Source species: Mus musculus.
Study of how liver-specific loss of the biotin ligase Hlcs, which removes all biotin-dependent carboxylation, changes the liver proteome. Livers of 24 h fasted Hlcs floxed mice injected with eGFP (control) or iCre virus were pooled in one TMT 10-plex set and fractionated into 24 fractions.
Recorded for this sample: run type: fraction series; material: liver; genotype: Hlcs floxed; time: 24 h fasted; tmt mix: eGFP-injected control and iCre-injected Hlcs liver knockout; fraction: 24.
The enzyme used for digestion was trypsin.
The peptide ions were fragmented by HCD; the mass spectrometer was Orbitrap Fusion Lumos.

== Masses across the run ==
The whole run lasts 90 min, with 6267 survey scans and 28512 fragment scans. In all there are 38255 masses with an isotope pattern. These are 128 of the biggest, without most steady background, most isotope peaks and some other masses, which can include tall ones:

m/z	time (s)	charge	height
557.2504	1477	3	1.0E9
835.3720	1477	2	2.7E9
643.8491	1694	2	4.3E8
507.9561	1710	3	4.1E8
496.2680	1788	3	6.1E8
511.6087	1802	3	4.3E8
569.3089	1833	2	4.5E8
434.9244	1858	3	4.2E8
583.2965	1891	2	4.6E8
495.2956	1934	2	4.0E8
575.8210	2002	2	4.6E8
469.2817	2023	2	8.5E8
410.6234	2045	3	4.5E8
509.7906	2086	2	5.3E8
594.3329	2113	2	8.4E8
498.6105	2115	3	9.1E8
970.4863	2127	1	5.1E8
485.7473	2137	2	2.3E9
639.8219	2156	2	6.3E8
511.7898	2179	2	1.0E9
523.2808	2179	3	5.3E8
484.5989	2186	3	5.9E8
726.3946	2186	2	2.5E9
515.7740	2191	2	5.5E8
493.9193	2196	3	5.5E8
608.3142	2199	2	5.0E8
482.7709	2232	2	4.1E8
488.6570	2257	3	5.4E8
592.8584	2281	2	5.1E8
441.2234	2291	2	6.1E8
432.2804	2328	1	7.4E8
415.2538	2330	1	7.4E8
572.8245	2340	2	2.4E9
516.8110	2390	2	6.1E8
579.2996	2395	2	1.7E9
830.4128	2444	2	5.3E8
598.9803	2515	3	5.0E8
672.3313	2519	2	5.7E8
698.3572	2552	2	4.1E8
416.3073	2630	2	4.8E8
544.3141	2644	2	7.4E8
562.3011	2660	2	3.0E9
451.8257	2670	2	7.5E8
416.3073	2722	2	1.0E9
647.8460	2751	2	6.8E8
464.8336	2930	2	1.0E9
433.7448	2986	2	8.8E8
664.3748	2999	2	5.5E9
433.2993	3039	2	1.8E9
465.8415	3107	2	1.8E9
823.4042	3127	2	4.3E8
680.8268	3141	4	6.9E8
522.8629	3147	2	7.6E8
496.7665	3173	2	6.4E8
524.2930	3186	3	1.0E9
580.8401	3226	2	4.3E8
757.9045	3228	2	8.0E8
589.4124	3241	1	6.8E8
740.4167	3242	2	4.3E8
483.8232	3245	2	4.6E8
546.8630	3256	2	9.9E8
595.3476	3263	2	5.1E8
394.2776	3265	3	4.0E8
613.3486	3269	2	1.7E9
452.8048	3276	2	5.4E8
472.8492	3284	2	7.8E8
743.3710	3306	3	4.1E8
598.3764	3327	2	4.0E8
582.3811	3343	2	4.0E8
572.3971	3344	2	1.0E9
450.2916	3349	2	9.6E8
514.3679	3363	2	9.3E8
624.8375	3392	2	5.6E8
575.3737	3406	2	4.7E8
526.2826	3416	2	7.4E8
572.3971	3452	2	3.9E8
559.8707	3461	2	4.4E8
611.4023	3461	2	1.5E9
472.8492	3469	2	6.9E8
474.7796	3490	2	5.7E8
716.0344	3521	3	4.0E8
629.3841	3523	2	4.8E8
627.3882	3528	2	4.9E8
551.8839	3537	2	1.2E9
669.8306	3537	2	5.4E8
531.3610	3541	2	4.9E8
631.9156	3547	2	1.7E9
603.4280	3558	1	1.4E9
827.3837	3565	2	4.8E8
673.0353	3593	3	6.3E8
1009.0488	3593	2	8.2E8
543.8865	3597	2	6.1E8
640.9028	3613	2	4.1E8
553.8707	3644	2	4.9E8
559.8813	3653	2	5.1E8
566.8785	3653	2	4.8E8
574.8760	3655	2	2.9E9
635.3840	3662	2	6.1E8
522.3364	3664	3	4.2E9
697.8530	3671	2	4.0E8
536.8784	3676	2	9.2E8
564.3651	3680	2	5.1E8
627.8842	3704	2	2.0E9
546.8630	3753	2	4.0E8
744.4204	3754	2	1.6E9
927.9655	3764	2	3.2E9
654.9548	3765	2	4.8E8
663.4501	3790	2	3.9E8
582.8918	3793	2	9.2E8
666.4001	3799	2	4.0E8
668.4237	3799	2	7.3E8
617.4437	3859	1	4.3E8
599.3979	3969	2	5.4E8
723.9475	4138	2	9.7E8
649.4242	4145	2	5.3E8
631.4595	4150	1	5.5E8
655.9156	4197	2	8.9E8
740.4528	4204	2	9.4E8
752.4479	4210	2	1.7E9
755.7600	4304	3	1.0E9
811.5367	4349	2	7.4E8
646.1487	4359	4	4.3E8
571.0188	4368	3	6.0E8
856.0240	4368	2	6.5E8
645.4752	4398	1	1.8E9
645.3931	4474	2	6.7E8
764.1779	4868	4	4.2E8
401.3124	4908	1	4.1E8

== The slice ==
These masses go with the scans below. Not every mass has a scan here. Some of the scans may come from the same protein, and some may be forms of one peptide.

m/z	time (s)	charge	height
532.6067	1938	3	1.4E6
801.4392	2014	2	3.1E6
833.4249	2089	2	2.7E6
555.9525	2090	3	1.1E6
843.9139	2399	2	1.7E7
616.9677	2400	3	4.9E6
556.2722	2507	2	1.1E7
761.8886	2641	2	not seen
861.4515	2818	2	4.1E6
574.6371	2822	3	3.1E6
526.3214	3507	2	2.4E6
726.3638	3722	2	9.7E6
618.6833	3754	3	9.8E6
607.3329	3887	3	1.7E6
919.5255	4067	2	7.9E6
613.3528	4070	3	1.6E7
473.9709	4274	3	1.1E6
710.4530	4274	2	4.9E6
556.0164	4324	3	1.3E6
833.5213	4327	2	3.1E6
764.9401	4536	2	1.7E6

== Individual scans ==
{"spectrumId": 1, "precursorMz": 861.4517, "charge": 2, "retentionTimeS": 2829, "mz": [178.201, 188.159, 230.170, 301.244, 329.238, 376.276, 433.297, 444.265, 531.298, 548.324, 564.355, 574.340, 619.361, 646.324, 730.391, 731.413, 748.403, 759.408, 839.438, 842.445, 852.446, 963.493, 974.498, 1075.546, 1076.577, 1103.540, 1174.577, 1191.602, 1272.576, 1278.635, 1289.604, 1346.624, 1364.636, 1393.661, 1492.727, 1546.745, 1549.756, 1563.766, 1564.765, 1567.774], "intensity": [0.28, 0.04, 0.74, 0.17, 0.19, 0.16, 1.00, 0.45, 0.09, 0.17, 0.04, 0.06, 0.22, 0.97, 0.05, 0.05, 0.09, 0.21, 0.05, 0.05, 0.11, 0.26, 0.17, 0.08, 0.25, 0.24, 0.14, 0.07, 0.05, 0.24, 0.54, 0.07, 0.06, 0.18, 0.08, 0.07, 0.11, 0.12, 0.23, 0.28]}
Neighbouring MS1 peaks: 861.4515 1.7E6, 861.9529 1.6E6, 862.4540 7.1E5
Suggested sequence: [+229.1629]-VDSDITNEADGK[+229.1629]
ID confidence: 0.99
Annotated peaks: 230.170 (tag ion) | 301.244 (a1) | 329.238 (b1) | 376.276 (y1) | 433.297 (y2) | 444.265 (b2) | 531.298 (b3) | 548.324 (y3) | 619.361 (y4) | 646.324 (b4) | 730.391 (y5-H2O) | 731.413 (a5) | 748.403 (y5) | 759.408 (b5) | 842.445 (b6-H2O) | 852.446 (prec-H2O^2) | 963.493 (y7) | 974.498 (b7) | 1075.546 (a8) | 1076.577 (y8) | 1103.540 (b8) | 1174.577 (b9) | 1191.602 (y9) | 1272.576 (b10-NH3) | 1278.635 (y10) | 1289.604 (b10) | 1346.624 (b11) | 1393.661 (y11)

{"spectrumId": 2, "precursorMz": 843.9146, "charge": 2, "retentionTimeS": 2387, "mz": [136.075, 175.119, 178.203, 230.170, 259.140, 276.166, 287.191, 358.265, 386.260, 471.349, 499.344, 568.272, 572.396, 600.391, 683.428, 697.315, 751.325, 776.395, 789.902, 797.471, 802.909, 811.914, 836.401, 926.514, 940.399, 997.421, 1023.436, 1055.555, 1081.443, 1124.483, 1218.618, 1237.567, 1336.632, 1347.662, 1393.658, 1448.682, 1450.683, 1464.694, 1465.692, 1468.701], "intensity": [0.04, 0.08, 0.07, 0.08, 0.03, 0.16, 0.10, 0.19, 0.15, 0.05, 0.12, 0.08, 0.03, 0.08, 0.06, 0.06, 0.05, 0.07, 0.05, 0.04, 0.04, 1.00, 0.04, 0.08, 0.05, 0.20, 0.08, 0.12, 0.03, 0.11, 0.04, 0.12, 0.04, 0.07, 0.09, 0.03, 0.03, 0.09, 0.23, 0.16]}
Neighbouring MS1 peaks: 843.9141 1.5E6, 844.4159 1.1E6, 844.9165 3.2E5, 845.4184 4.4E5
Suggested sequence: [+229.1629]-GVITM[+15.9949]NEEYETR
ID confidence: 0.99
Annotated peaks: 136.075 (immonium Y) | 175.119 (y1) | 230.170 (tag ion) | 259.140 (y2-NH3) | 276.166 (y2) | 287.191 (b1) | 358.265 (a2) | 386.260 (b2) | 471.349 (a3) | 499.344 (b3) | 568.272 (y4) | 572.396 (a4) | 600.391 (b4) | 683.428 (b5-CH4SO) | 697.315 (y5) | 797.471 (b6-CH4SO) | 811.914 (prec-CH4SO^2) | 926.514 (b7-CH4SO) | 940.399 (y7) | 1023.436 (y8-CH4SO) | 1055.555 (b8-CH4SO) | 1124.483 (y9-CH4SO) | 1218.618 (b9-CH4SO) | 1237.567 (y10-CH4SO) | 1336.632 (y11-CH4SO) | 1347.662 (b10-CH4SO) | 1393.658 (b10-H2O)

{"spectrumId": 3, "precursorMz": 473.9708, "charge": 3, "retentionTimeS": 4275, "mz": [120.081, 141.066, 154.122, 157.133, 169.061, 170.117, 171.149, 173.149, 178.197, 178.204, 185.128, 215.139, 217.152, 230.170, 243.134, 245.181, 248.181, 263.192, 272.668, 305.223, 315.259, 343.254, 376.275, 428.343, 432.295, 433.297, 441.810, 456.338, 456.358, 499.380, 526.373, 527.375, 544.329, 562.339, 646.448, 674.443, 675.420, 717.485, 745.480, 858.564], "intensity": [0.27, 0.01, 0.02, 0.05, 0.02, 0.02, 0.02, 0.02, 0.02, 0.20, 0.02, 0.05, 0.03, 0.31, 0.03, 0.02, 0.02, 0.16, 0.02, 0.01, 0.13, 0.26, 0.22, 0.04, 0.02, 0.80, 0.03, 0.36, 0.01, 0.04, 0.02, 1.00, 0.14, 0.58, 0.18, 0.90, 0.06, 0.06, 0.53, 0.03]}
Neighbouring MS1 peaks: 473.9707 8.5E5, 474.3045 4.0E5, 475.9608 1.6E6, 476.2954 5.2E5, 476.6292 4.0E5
Suggested sequence: [+229.1629]-IIAFALEGK[+229.1629]
ID confidence: 0.99
Annotated peaks: 120.081 (immonium F) | 157.133 (int. IA-CO) | 185.128 (int. IA) | 215.139 (int. LE-CO) | 217.152 (y2^2) | 230.170 (tag ion) | 243.134 (int. LE) | 272.668 (y3-H2O^2) | 315.259 (a1) | 343.254 (b1) | 376.275 (y1) | 428.343 (a2) | 433.297 (y2) | 456.338 (b2) | 499.380 (a3) | 527.375 (b3) | 544.329 (y3-H2O) | 562.339 (y3) | 646.448 (a4) | 674.443 (b4) | 675.420 (y4) | 717.485 (a5) | 745.480 (b5) | 858.564 (b6)

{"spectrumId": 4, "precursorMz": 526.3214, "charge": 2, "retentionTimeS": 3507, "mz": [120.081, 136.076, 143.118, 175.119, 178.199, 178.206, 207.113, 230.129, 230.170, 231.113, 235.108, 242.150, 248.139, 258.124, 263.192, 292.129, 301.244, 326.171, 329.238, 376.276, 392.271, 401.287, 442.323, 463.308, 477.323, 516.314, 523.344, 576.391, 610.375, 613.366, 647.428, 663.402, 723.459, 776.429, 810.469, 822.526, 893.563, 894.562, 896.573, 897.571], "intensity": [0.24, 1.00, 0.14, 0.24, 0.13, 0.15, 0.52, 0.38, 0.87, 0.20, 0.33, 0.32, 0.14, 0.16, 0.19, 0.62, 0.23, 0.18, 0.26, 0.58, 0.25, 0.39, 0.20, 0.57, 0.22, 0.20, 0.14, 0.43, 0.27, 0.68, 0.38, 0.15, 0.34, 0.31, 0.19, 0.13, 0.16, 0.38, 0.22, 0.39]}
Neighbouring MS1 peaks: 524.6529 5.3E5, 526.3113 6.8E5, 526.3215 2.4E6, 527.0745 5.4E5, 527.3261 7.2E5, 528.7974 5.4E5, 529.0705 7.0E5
Suggested sequence: YQIAVTK[+229.1629]
ID confidence: 0.95
Annotated peaks: 136.076 (immonium Y) | 230.170 (tag ion) | 292.129 (b2) | 376.276 (y1) | 477.323 (y2) | 576.391 (y3) | 647.428 (y4)

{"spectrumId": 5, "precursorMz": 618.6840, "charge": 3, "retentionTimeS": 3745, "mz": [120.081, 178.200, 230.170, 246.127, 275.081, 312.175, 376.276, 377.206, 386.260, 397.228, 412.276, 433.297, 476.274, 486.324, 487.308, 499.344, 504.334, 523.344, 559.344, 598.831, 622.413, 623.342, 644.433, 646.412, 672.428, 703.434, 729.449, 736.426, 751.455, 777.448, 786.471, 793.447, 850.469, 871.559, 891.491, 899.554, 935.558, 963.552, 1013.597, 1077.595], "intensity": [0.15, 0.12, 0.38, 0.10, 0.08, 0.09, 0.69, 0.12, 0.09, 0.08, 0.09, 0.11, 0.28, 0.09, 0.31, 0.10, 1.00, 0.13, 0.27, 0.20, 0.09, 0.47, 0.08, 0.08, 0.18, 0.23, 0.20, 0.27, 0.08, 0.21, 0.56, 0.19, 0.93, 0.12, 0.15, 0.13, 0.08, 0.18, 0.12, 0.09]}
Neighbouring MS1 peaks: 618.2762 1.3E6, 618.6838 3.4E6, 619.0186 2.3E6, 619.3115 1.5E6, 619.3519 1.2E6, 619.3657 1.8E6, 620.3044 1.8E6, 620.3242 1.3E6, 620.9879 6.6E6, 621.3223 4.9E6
Suggested sequence: [+229.1629]-M[+15.9949]VFIGGINC[+57.0215]LQK[+229.1629]
ID confidence: 0.99
Annotated peaks: 120.081 (immonium F) | 230.170 (tag ion) | 275.081 (int. NC[+57.0215]) | 376.276 (y1) | 377.206 (b1) | 412.276 (b2-CH4SO) | 476.274 (b2) | 486.324 (y2-H2O) | 487.308 (y2-NH3) | 504.334 (y2) | 559.344 (b3-CH4SO) | 623.342 (b3) | 672.428 (b4-CH4SO) | 729.449 (b5-CH4SO) | 736.426 (b4) | 777.448 (y4) | 786.471 (b6-CH4SO) | 793.447 (b5) | 850.469 (b6) | 891.491 (y5) | 899.554 (b7-CH4SO) | 935.558 (a7) | 963.552 (b7) | 1013.597 (b8-CH4SO) | 1077.595 (b8)

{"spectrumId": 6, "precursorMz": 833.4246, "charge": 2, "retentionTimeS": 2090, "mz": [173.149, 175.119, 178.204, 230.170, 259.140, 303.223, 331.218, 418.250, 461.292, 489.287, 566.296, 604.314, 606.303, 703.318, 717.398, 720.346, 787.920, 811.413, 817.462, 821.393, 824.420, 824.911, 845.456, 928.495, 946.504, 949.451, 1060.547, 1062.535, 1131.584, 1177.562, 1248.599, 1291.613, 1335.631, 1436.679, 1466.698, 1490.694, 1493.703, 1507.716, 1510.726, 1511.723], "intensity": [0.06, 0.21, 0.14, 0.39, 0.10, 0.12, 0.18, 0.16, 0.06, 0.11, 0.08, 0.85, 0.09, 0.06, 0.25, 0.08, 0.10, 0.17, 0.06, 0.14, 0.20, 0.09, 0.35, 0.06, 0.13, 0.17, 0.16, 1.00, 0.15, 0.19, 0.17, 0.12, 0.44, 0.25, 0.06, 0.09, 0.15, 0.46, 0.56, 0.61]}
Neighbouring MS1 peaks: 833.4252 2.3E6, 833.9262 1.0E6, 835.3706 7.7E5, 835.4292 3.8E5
Suggested sequence: [+229.1629]-TSADLQTNAC[+57.0215]VTR
ID confidence: 0.99
Annotated peaks: 175.119 (y1) | 230.170 (tag ion) | 259.140 (y2-NH3) | 303.223 (a1) | 331.218 (b1) | 418.250 (b2) | 461.292 (a3) | 489.287 (b3) | 604.314 (b4) | 606.303 (y5) | 703.318 (y6-NH3) | 717.398 (b5) | 720.346 (y6) | 817.462 (a6) | 821.393 (y7) | 824.420 (prec-H2O^2) | 824.911 (prec-NH3^2) | 845.456 (b6) | 928.495 (b7-H2O) | 946.504 (b7) | 949.451 (y8) | 1060.547 (b8) | 1062.535 (y9) | 1131.584 (b9) | 1177.562 (y10) | 1248.599 (y11) | 1291.613 (b10) | 1335.631 (y12)

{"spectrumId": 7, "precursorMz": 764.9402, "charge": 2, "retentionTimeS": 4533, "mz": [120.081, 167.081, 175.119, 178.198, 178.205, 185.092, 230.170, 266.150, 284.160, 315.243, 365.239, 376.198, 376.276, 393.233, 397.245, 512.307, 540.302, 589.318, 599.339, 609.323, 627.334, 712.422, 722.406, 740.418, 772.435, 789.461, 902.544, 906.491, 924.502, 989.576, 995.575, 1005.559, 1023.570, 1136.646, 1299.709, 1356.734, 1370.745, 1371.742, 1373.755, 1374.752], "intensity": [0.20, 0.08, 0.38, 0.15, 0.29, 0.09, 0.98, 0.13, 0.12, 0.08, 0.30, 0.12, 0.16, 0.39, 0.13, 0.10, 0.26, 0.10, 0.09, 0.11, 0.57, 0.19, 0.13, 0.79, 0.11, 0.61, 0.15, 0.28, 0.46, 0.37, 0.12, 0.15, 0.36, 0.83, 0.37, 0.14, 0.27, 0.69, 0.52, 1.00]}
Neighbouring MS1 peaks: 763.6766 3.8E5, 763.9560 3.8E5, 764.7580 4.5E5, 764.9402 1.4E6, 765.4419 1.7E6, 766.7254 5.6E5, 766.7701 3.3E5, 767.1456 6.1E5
Suggested sequence: [+229.1629]-YFSLPSVIFAR
ID confidence: 0.99
Annotated peaks: 120.081 (immonium F) | 167.081 (int. PS-H2O) | 175.119 (y1) | 185.092 (int. PS) | 230.170 (tag ion) | 266.150 (int. PSV-H2O) | 284.160 (int. PSV) | 365.239 (a1) | 376.198 (y3-NH3) | 393.233 (b1) | 397.245 (int. LPSV) | 512.307 (a2) | 540.302 (b2) | 599.339 (a3) | 609.323 (b3-H2O) | 627.334 (b3) | 712.422 (a4) | 722.406 (b4-H2O) | 740.418 (b4) | 772.435 (y7-NH3) | 789.461 (y7) | 902.544 (y8) | 906.491 (b6-H2O) | 924.502 (b6) | 989.576 (y9) | 995.575 (a7) | 1005.559 (b7-H2O) | 1023.570 (b7) | 1136.646 (b8)

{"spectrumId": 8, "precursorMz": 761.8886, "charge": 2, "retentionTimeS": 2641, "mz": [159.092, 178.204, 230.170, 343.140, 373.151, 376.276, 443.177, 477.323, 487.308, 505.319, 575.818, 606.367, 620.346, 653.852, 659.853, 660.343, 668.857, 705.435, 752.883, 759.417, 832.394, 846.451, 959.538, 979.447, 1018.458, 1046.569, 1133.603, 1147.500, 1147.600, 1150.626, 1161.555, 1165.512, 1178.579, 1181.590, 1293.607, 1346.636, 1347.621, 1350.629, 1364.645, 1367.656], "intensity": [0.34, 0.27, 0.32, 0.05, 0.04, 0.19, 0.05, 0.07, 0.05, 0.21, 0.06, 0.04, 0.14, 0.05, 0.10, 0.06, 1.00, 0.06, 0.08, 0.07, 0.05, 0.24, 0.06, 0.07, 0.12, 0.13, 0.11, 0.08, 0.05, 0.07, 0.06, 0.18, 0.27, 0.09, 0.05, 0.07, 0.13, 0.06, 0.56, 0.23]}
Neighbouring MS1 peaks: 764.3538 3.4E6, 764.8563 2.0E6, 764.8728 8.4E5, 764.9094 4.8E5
Suggested sequence: ADWSSLSRDEK[+229.1629]
ID confidence: 0.99
Annotated peaks: 159.092 (immonium W) | 230.170 (tag ion) | 373.151 (b3) | 376.276 (y1) | 487.308 (y2-H2O) | 505.319 (y2) | 575.818 (y8^2) | 620.346 (y3) | 659.853 (y9-H2O^2) | 660.343 (y9-NH3^2) | 668.857 (y9^2) | 752.883 (prec-H2O^2) | 759.417 (y4-NH3) | 846.451 (y5-NH3) | 959.538 (y6-NH3) | 1018.458 (b9) | 1046.569 (y7-NH3) | 1133.603 (y8-NH3) | 1147.500 (b10) | 1150.626 (y8)

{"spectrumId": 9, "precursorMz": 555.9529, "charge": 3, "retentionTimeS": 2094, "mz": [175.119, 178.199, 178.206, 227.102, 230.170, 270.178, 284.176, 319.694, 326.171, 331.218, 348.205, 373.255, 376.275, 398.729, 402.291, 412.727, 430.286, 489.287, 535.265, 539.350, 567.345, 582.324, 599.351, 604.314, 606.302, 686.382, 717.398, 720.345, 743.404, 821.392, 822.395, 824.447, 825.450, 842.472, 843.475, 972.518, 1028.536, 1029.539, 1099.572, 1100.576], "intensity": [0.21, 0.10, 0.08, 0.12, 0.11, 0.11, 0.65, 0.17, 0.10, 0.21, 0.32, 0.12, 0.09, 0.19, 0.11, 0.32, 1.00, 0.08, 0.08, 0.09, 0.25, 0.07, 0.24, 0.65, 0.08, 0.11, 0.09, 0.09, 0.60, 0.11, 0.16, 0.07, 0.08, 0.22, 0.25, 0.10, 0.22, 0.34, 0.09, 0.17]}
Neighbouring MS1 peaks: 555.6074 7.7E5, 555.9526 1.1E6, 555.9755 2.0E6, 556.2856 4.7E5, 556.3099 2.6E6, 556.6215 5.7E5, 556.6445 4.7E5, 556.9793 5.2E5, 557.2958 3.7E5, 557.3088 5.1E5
Same neutral mass as scan 6, in a different charge state and at about the same time. The peaks in common include that scan's b1, b3, b4, b5, y1, y5, y6 and y7.
Suggested sequence: [+229.1629]-TSADLQTNAC[+57.0215]VTR
ID confidence: 0.99
Annotated peaks: 175.119 (y1) | 230.170 (tag ion) | 331.218 (b1) | 489.287 (b3) | 535.265 (y4) | 604.314 (b4) | 606.302 (y5) | 717.398 (b5) | 720.345 (y6) | 821.392 (y7)
Further peaks fit a co-eluting peptide: [+229.1629]-TVHAGEVGSPEVVR (3+), giving 373.255 (y3) | 430.286 (b2) | 567.345 (b3) | 599.351 (y5) | 686.382 (y6) | 743.404 (y7) | 824.447 (b6) | 842.472 (y8) | 1028.536 (y10) | 1099.572 (y11)

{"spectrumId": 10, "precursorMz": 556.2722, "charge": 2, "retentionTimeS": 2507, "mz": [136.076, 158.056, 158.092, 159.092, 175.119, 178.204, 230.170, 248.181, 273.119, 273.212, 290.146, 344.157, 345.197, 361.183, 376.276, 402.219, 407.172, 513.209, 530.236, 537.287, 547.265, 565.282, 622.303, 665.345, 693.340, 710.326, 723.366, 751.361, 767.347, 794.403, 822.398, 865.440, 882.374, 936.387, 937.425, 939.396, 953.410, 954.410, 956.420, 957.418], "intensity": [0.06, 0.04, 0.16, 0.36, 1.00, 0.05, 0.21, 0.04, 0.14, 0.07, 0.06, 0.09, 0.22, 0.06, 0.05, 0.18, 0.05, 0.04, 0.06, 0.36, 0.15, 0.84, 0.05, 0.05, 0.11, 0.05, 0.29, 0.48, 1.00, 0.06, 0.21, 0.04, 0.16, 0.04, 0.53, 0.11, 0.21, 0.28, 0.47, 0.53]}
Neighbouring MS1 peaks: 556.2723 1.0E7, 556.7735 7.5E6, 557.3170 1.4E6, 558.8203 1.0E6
Suggested sequence: [+229.1629]-DGYWADR
ID confidence: 0.99
Annotated peaks: 136.076 (immonium Y) | 158.092 (y1-NH3) | 159.092 (immonium W) | 175.119 (y1) | 230.170 (tag ion) | 273.119 (y2-NH3) | 290.146 (y2) | 344.157 (y3-NH3) | 345.197 (b1) | 361.183 (y3) | 402.219 (b2) | 407.172 (int. GYW) | 530.236 (y4-NH3) | 537.287 (a3) | 547.265 (y4) | 565.282 (b3) | 710.326 (y5) | 723.366 (a4) | 751.361 (b4) | 767.347 (y6) | 794.403 (a5) | 822.398 (b5) | 937.425 (b6)

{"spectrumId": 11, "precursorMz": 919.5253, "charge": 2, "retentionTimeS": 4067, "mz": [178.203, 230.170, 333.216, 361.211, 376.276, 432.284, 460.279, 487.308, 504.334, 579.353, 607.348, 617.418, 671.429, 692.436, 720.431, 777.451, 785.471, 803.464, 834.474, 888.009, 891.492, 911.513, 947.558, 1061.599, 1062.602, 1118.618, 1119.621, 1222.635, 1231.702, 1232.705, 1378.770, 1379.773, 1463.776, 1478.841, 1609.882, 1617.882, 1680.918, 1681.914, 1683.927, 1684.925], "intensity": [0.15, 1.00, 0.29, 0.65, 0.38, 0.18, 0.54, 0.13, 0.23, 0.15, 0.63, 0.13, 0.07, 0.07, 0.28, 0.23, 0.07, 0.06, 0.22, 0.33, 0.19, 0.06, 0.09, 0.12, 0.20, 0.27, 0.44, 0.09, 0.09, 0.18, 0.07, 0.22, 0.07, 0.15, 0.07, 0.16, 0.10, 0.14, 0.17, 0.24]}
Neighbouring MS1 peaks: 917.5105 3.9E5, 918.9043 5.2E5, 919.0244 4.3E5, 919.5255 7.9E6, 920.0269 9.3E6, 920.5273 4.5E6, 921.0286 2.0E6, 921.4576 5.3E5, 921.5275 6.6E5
Relative to scan 5, this peptide measures about 15.99 Da lighter. The peaks in common include that scan's y1, y2 and y5. Moved by the same mass: scan 5's b1 to 361.211, b2 to 460.279, b3 to 607.348, b4 to 720.431, b5 to 777.451.
Suggested sequence: [+229.1629]-MVFIGGINC[+57.0215]LQK[+229.1629]
ID confidence: 0.99
Annotated peaks: 230.170 (tag ion) | 333.216 (a1) | 361.211 (b1) | 376.276 (y1) | 432.284 (a2) | 460.279 (b2) | 487.308 (y2-NH3) | 504.334 (y2) | 579.353 (a3) | 607.348 (b3) | 617.418 (y3) | 692.436 (a4) | 720.431 (b4) | 777.451 (b5) | 834.474 (b6) | 891.492 (y5) | 947.558 (b7) | 1061.599 (b8) | 1118.618 (y8) | 1231.702 (y9) | 1378.770 (y10)

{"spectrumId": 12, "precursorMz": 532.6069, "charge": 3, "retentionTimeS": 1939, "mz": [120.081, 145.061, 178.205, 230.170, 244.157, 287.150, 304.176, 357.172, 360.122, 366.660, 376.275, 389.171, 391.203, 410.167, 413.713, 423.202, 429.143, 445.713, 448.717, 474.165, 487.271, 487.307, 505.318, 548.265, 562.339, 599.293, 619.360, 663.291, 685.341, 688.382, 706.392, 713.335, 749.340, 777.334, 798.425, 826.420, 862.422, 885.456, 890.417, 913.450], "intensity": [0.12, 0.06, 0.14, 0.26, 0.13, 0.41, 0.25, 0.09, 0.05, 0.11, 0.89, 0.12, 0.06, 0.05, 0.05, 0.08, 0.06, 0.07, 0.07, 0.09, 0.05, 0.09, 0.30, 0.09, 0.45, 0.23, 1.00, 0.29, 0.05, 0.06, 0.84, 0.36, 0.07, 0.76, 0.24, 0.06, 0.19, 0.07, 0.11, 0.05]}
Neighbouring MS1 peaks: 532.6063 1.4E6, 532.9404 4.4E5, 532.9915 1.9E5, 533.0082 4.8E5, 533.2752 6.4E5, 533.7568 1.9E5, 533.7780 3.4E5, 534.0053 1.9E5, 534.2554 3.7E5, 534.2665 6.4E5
Suggested sequence: FRPM[+15.9949]DNLSGGEK[+229.1629]
ID confidence: 0.95
Annotated peaks: 120.081 (immonium F) | 145.061 (int. SG) | 230.170 (tag ion) | 244.157 (y2-H2O^2) | 287.150 (b2-NH3) | 304.176 (b2) | 360.122 (int. PM[+15.9949]D) | 376.275 (y1) | 389.171 (b6^2) | 445.713 (b7^2) | 474.165 (int. PM[+15.9949]DN) | 487.307 (y2-H2O) | 505.318 (y2) | 548.265 (b4) | 562.339 (y3) | 599.293 (b5-CH4SO) | 619.360 (y4) | 663.291 (b5) | 688.382 (y5-H2O) | 706.392 (y5) | 713.335 (b6-CH4SO) | 749.340 (a6) | 777.334 (b6) | 826.420 (b7-CH4SO) | 862.422 (a7) | 890.417 (b7) | 913.450 (b8-CH4SO)

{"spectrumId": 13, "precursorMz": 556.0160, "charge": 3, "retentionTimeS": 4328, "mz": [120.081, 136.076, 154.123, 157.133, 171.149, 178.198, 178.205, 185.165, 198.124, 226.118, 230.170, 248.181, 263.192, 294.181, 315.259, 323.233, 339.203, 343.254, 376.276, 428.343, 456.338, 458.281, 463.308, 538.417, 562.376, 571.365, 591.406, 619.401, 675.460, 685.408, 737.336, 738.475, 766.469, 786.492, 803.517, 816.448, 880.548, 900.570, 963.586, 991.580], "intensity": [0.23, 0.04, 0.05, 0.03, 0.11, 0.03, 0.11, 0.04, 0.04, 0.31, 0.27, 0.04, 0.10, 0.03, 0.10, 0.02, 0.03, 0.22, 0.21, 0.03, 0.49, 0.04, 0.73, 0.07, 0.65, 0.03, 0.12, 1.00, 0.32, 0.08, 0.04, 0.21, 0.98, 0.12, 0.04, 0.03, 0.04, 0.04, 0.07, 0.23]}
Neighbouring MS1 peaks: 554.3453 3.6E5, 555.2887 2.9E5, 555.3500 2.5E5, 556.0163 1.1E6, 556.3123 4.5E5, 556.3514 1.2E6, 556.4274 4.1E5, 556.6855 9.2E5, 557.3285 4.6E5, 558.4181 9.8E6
Suggested sequence: [+229.1629]-ILYFPQIVSK[+229.1629]
ID confidence: 0.99
Annotated peaks: 120.081 (immonium F) | 136.076 (immonium Y) | 198.124 (int. PQ-CO) | 226.118 (int. PQ) | 230.170 (tag ion) | 315.259 (a1) | 339.203 (int. PQI) | 343.254 (b1) | 376.276 (y1) | 428.343 (a2) | 456.338 (b2) | 463.308 (y2) | 562.376 (y3) | 591.406 (a3) | 619.401 (b3) | 675.460 (y4) | 738.475 (a4) | 766.469 (b4) | 786.492 (y5-NH3) | 803.517 (y5) | 900.570 (y6) | 963.586 (a6) | 991.580 (b6)
Further peaks fit a co-eluting peptide: [+229.1629]-DIINMLFYHDR (3+), giving 458.281 (b2) | 571.365 (b3) | 685.408 (b4) | 737.336 (y5) | 816.448 (b5)

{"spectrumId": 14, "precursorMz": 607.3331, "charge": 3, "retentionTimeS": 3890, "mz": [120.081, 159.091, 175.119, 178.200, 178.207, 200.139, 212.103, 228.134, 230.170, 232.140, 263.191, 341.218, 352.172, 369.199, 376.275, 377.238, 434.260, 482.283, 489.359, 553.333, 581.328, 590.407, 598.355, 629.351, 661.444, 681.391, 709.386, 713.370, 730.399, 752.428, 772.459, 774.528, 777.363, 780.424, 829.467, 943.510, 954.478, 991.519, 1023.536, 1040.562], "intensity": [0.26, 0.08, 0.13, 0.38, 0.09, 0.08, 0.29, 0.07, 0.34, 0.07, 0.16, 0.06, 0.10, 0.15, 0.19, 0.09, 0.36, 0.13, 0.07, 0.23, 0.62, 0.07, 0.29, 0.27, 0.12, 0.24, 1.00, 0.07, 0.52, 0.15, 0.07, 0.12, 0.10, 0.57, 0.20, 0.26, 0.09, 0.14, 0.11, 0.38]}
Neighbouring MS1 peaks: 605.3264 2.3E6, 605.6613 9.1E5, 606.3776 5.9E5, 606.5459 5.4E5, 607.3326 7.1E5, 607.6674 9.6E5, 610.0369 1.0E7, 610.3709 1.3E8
Suggested sequence: [+229.1629]-FGFQAPNVTFLHGR
ID confidence: 0.99
Annotated peaks: 120.081 (immonium F) | 175.119 (y1) | 212.103 (int. PN) | 230.170 (tag ion) | 232.140 (y2) | 352.172 (y3-NH3) | 369.199 (y3) | 377.238 (b1) | 434.260 (b2) | 482.283 (y4) | 553.333 (a3) | 581.328 (b3) | 629.351 (y5) | 681.391 (a4) | 709.386 (b4) | 713.370 (y6-NH3) | 730.399 (y6) | 752.428 (a5) | 780.424 (b5) | 829.467 (y7) | 943.510 (y8) | 991.519 (b7) | 1023.536 (y9-NH3) | 1040.562 (y9)

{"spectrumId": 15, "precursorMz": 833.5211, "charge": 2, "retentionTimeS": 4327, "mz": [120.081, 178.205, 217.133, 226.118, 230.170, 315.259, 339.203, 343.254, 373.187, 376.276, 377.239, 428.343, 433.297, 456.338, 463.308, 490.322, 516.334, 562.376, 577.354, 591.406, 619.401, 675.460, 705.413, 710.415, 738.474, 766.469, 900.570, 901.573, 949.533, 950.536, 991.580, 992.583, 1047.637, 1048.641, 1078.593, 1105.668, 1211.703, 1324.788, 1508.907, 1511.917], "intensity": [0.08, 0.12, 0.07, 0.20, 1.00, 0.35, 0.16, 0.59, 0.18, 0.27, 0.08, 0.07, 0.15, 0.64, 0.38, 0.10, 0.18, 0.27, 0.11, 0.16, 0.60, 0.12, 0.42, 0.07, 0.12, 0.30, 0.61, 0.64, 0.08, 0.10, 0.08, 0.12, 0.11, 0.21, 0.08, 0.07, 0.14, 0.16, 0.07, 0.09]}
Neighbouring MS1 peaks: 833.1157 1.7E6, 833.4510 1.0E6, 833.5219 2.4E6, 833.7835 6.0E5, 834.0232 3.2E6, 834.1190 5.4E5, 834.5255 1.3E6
The same neutral mass as scan 13, in a different charge state and at about the same time. The peaks in common include scan 13's b3, b4, b6, y1, y2, y3, y4 and y6.
Suggested sequence: [+229.1629]-ILYFPQIVSK[+229.1629]
ID confidence: 0.99
Annotated peaks: 120.081 (immonium F) | 226.118 (int. PQ) | 230.170 (tag ion) | 315.259 (a1) | 339.203 (int. PQI) | 343.254 (b1) | 373.187 (int. FPQ) | 376.276 (y1) | 428.343 (a2) | 456.338 (b2) | 463.308 (y2) | 562.376 (y3) | 591.406 (a3) | 619.401 (b3) | 675.460 (y4) | 738.474 (a4) | 766.469 (b4) | 900.570 (y6) | 901.573 (y6 iso1) | 991.580 (b6) | 1047.637 (y7)

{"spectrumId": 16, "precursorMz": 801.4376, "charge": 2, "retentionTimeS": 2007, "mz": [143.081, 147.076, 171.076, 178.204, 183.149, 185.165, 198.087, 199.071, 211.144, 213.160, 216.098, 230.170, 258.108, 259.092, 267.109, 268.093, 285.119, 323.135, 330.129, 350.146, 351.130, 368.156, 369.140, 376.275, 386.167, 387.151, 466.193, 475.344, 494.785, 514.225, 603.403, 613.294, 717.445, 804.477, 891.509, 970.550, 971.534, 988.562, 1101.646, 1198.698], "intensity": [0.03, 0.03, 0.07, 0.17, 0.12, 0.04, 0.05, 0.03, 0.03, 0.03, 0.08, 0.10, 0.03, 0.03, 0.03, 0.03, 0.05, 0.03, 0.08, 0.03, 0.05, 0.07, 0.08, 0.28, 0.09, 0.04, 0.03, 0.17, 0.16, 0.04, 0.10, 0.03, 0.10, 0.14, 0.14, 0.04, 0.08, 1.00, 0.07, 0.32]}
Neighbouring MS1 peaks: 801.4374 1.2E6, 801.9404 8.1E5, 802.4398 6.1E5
Suggested sequence: QSSTPLPSSNQVK[+229.1629]
ID confidence: 0.99
Annotated peaks: 183.149 (int. PL-CO) | 198.087 (b2-H2O) | 199.071 (b2-NH3) | 211.144 (int. PL) | 216.098 (b2) | 230.170 (tag ion) | 285.119 (b3-H2O) | 376.275 (y1) | 386.167 (b4-H2O) | 387.151 (b4-NH3) | 475.344 (y2) | 494.785 (y7^2) | 514.225 (int. PSSNQ) | 603.403 (y3) | 613.294 (int. PSSNQV) | 717.445 (y4) | 804.477 (y5) | 891.509 (y6) | 970.550 (y7-H2O) | 971.534 (y7-NH3) | 988.562 (y7) | 1101.646 (y8) | 1198.698 (y9)

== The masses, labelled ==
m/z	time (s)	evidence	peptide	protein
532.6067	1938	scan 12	FRPM[+15.9949]DNLSGGEK[+229.1629]	Smc1a
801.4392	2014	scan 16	QSSTPLPSSNQVK[+229.1629]	Tgoln1
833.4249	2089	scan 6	[+229.1629]-TSADLQTNAC[+57.0215]VTR	As3mt
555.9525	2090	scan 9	[+229.1629]-TSADLQTNAC[+57.0215]VTR	As3mt
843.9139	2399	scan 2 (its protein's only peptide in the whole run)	[+229.1629]-GVITM[+15.9949]NEEYETR	Ptpmt1 (rests on one peptide)
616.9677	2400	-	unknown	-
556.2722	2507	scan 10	[+229.1629]-DGYWADR	Mrc1
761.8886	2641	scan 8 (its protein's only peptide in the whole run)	ADWSSLSRDEK[+229.1629]	Cox4i1 (rests on one peptide)
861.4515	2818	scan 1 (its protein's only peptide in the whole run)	[+229.1629]-VDSDITNEADGK[+229.1629]	Iigp1 (rests on one peptide)
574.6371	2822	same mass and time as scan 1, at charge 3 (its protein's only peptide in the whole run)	[+229.1629]-VDSDITNEADGK[+229.1629]	Iigp1 (rests on one peptide)
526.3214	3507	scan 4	YQIAVTK[+229.1629]	Smc1a (or a close relative)
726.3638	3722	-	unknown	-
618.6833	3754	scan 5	[+229.1629]-M[+15.9949]VFIGGINC[+57.0215]LQK[+229.1629]	Ugt1a9 (or a close relative)
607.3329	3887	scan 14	[+229.1629]-FGFQAPNVTFLHGR	As3mt
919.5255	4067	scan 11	[+229.1629]-MVFIGGINC[+57.0215]LQK[+229.1629]	Ugt1a9 (or a close relative)
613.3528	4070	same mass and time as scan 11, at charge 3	[+229.1629]-MVFIGGINC[+57.0215]LQK[+229.1629]	Ugt1a9 (or a close relative)
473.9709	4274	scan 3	[+229.1629]-IIAFALEGK[+229.1629]	Tgoln1 (or a close relative)
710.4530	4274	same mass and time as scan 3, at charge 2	[+229.1629]-IIAFALEGK[+229.1629]	Tgoln1 (or a close relative)
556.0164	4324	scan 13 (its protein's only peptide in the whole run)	[+229.1629]-ILYFPQIVSK[+229.1629]	Isoc2b (rests on one peptide)
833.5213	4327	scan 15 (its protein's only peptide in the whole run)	[+229.1629]-ILYFPQIVSK[+229.1629]	Isoc2b (rests on one peptide)
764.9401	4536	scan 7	[+229.1629]-YFSLPSVIFAR	Ugt1a9

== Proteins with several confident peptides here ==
- Scans 3 and 16: 2 peptides of Trans-Golgi network integral membrane protein 1 (Tgoln1, Q62313). These scans cover residues 41-53 and 325-333 of its 353 residues. 1 of the peptides could also come from a close relative.
- Scans 4 and 12: 2 peptides of Structural maintenance of chromosomes protein 1A (Smc1a, Q9CU62). These scans cover residues 530-536 and 1122-1133 of its 1233 residues. 1 of the peptides could also come from a close relative.
- Scans 5, 7 and 11: 2 peptides of UDP-glucuronosyltransferase 1A9 (Ugt1a9, Q62452). These scans cover residues 158-168 and 267-278 of its 528 residues. 1 of the peptides could also come from a close relative.
- Scans 6, 9 and 14: 2 peptides of Arsenite methyltransferase (As3mt, Q91WU5). These scans cover residues 24-36 and 123-136 of its 376 residues.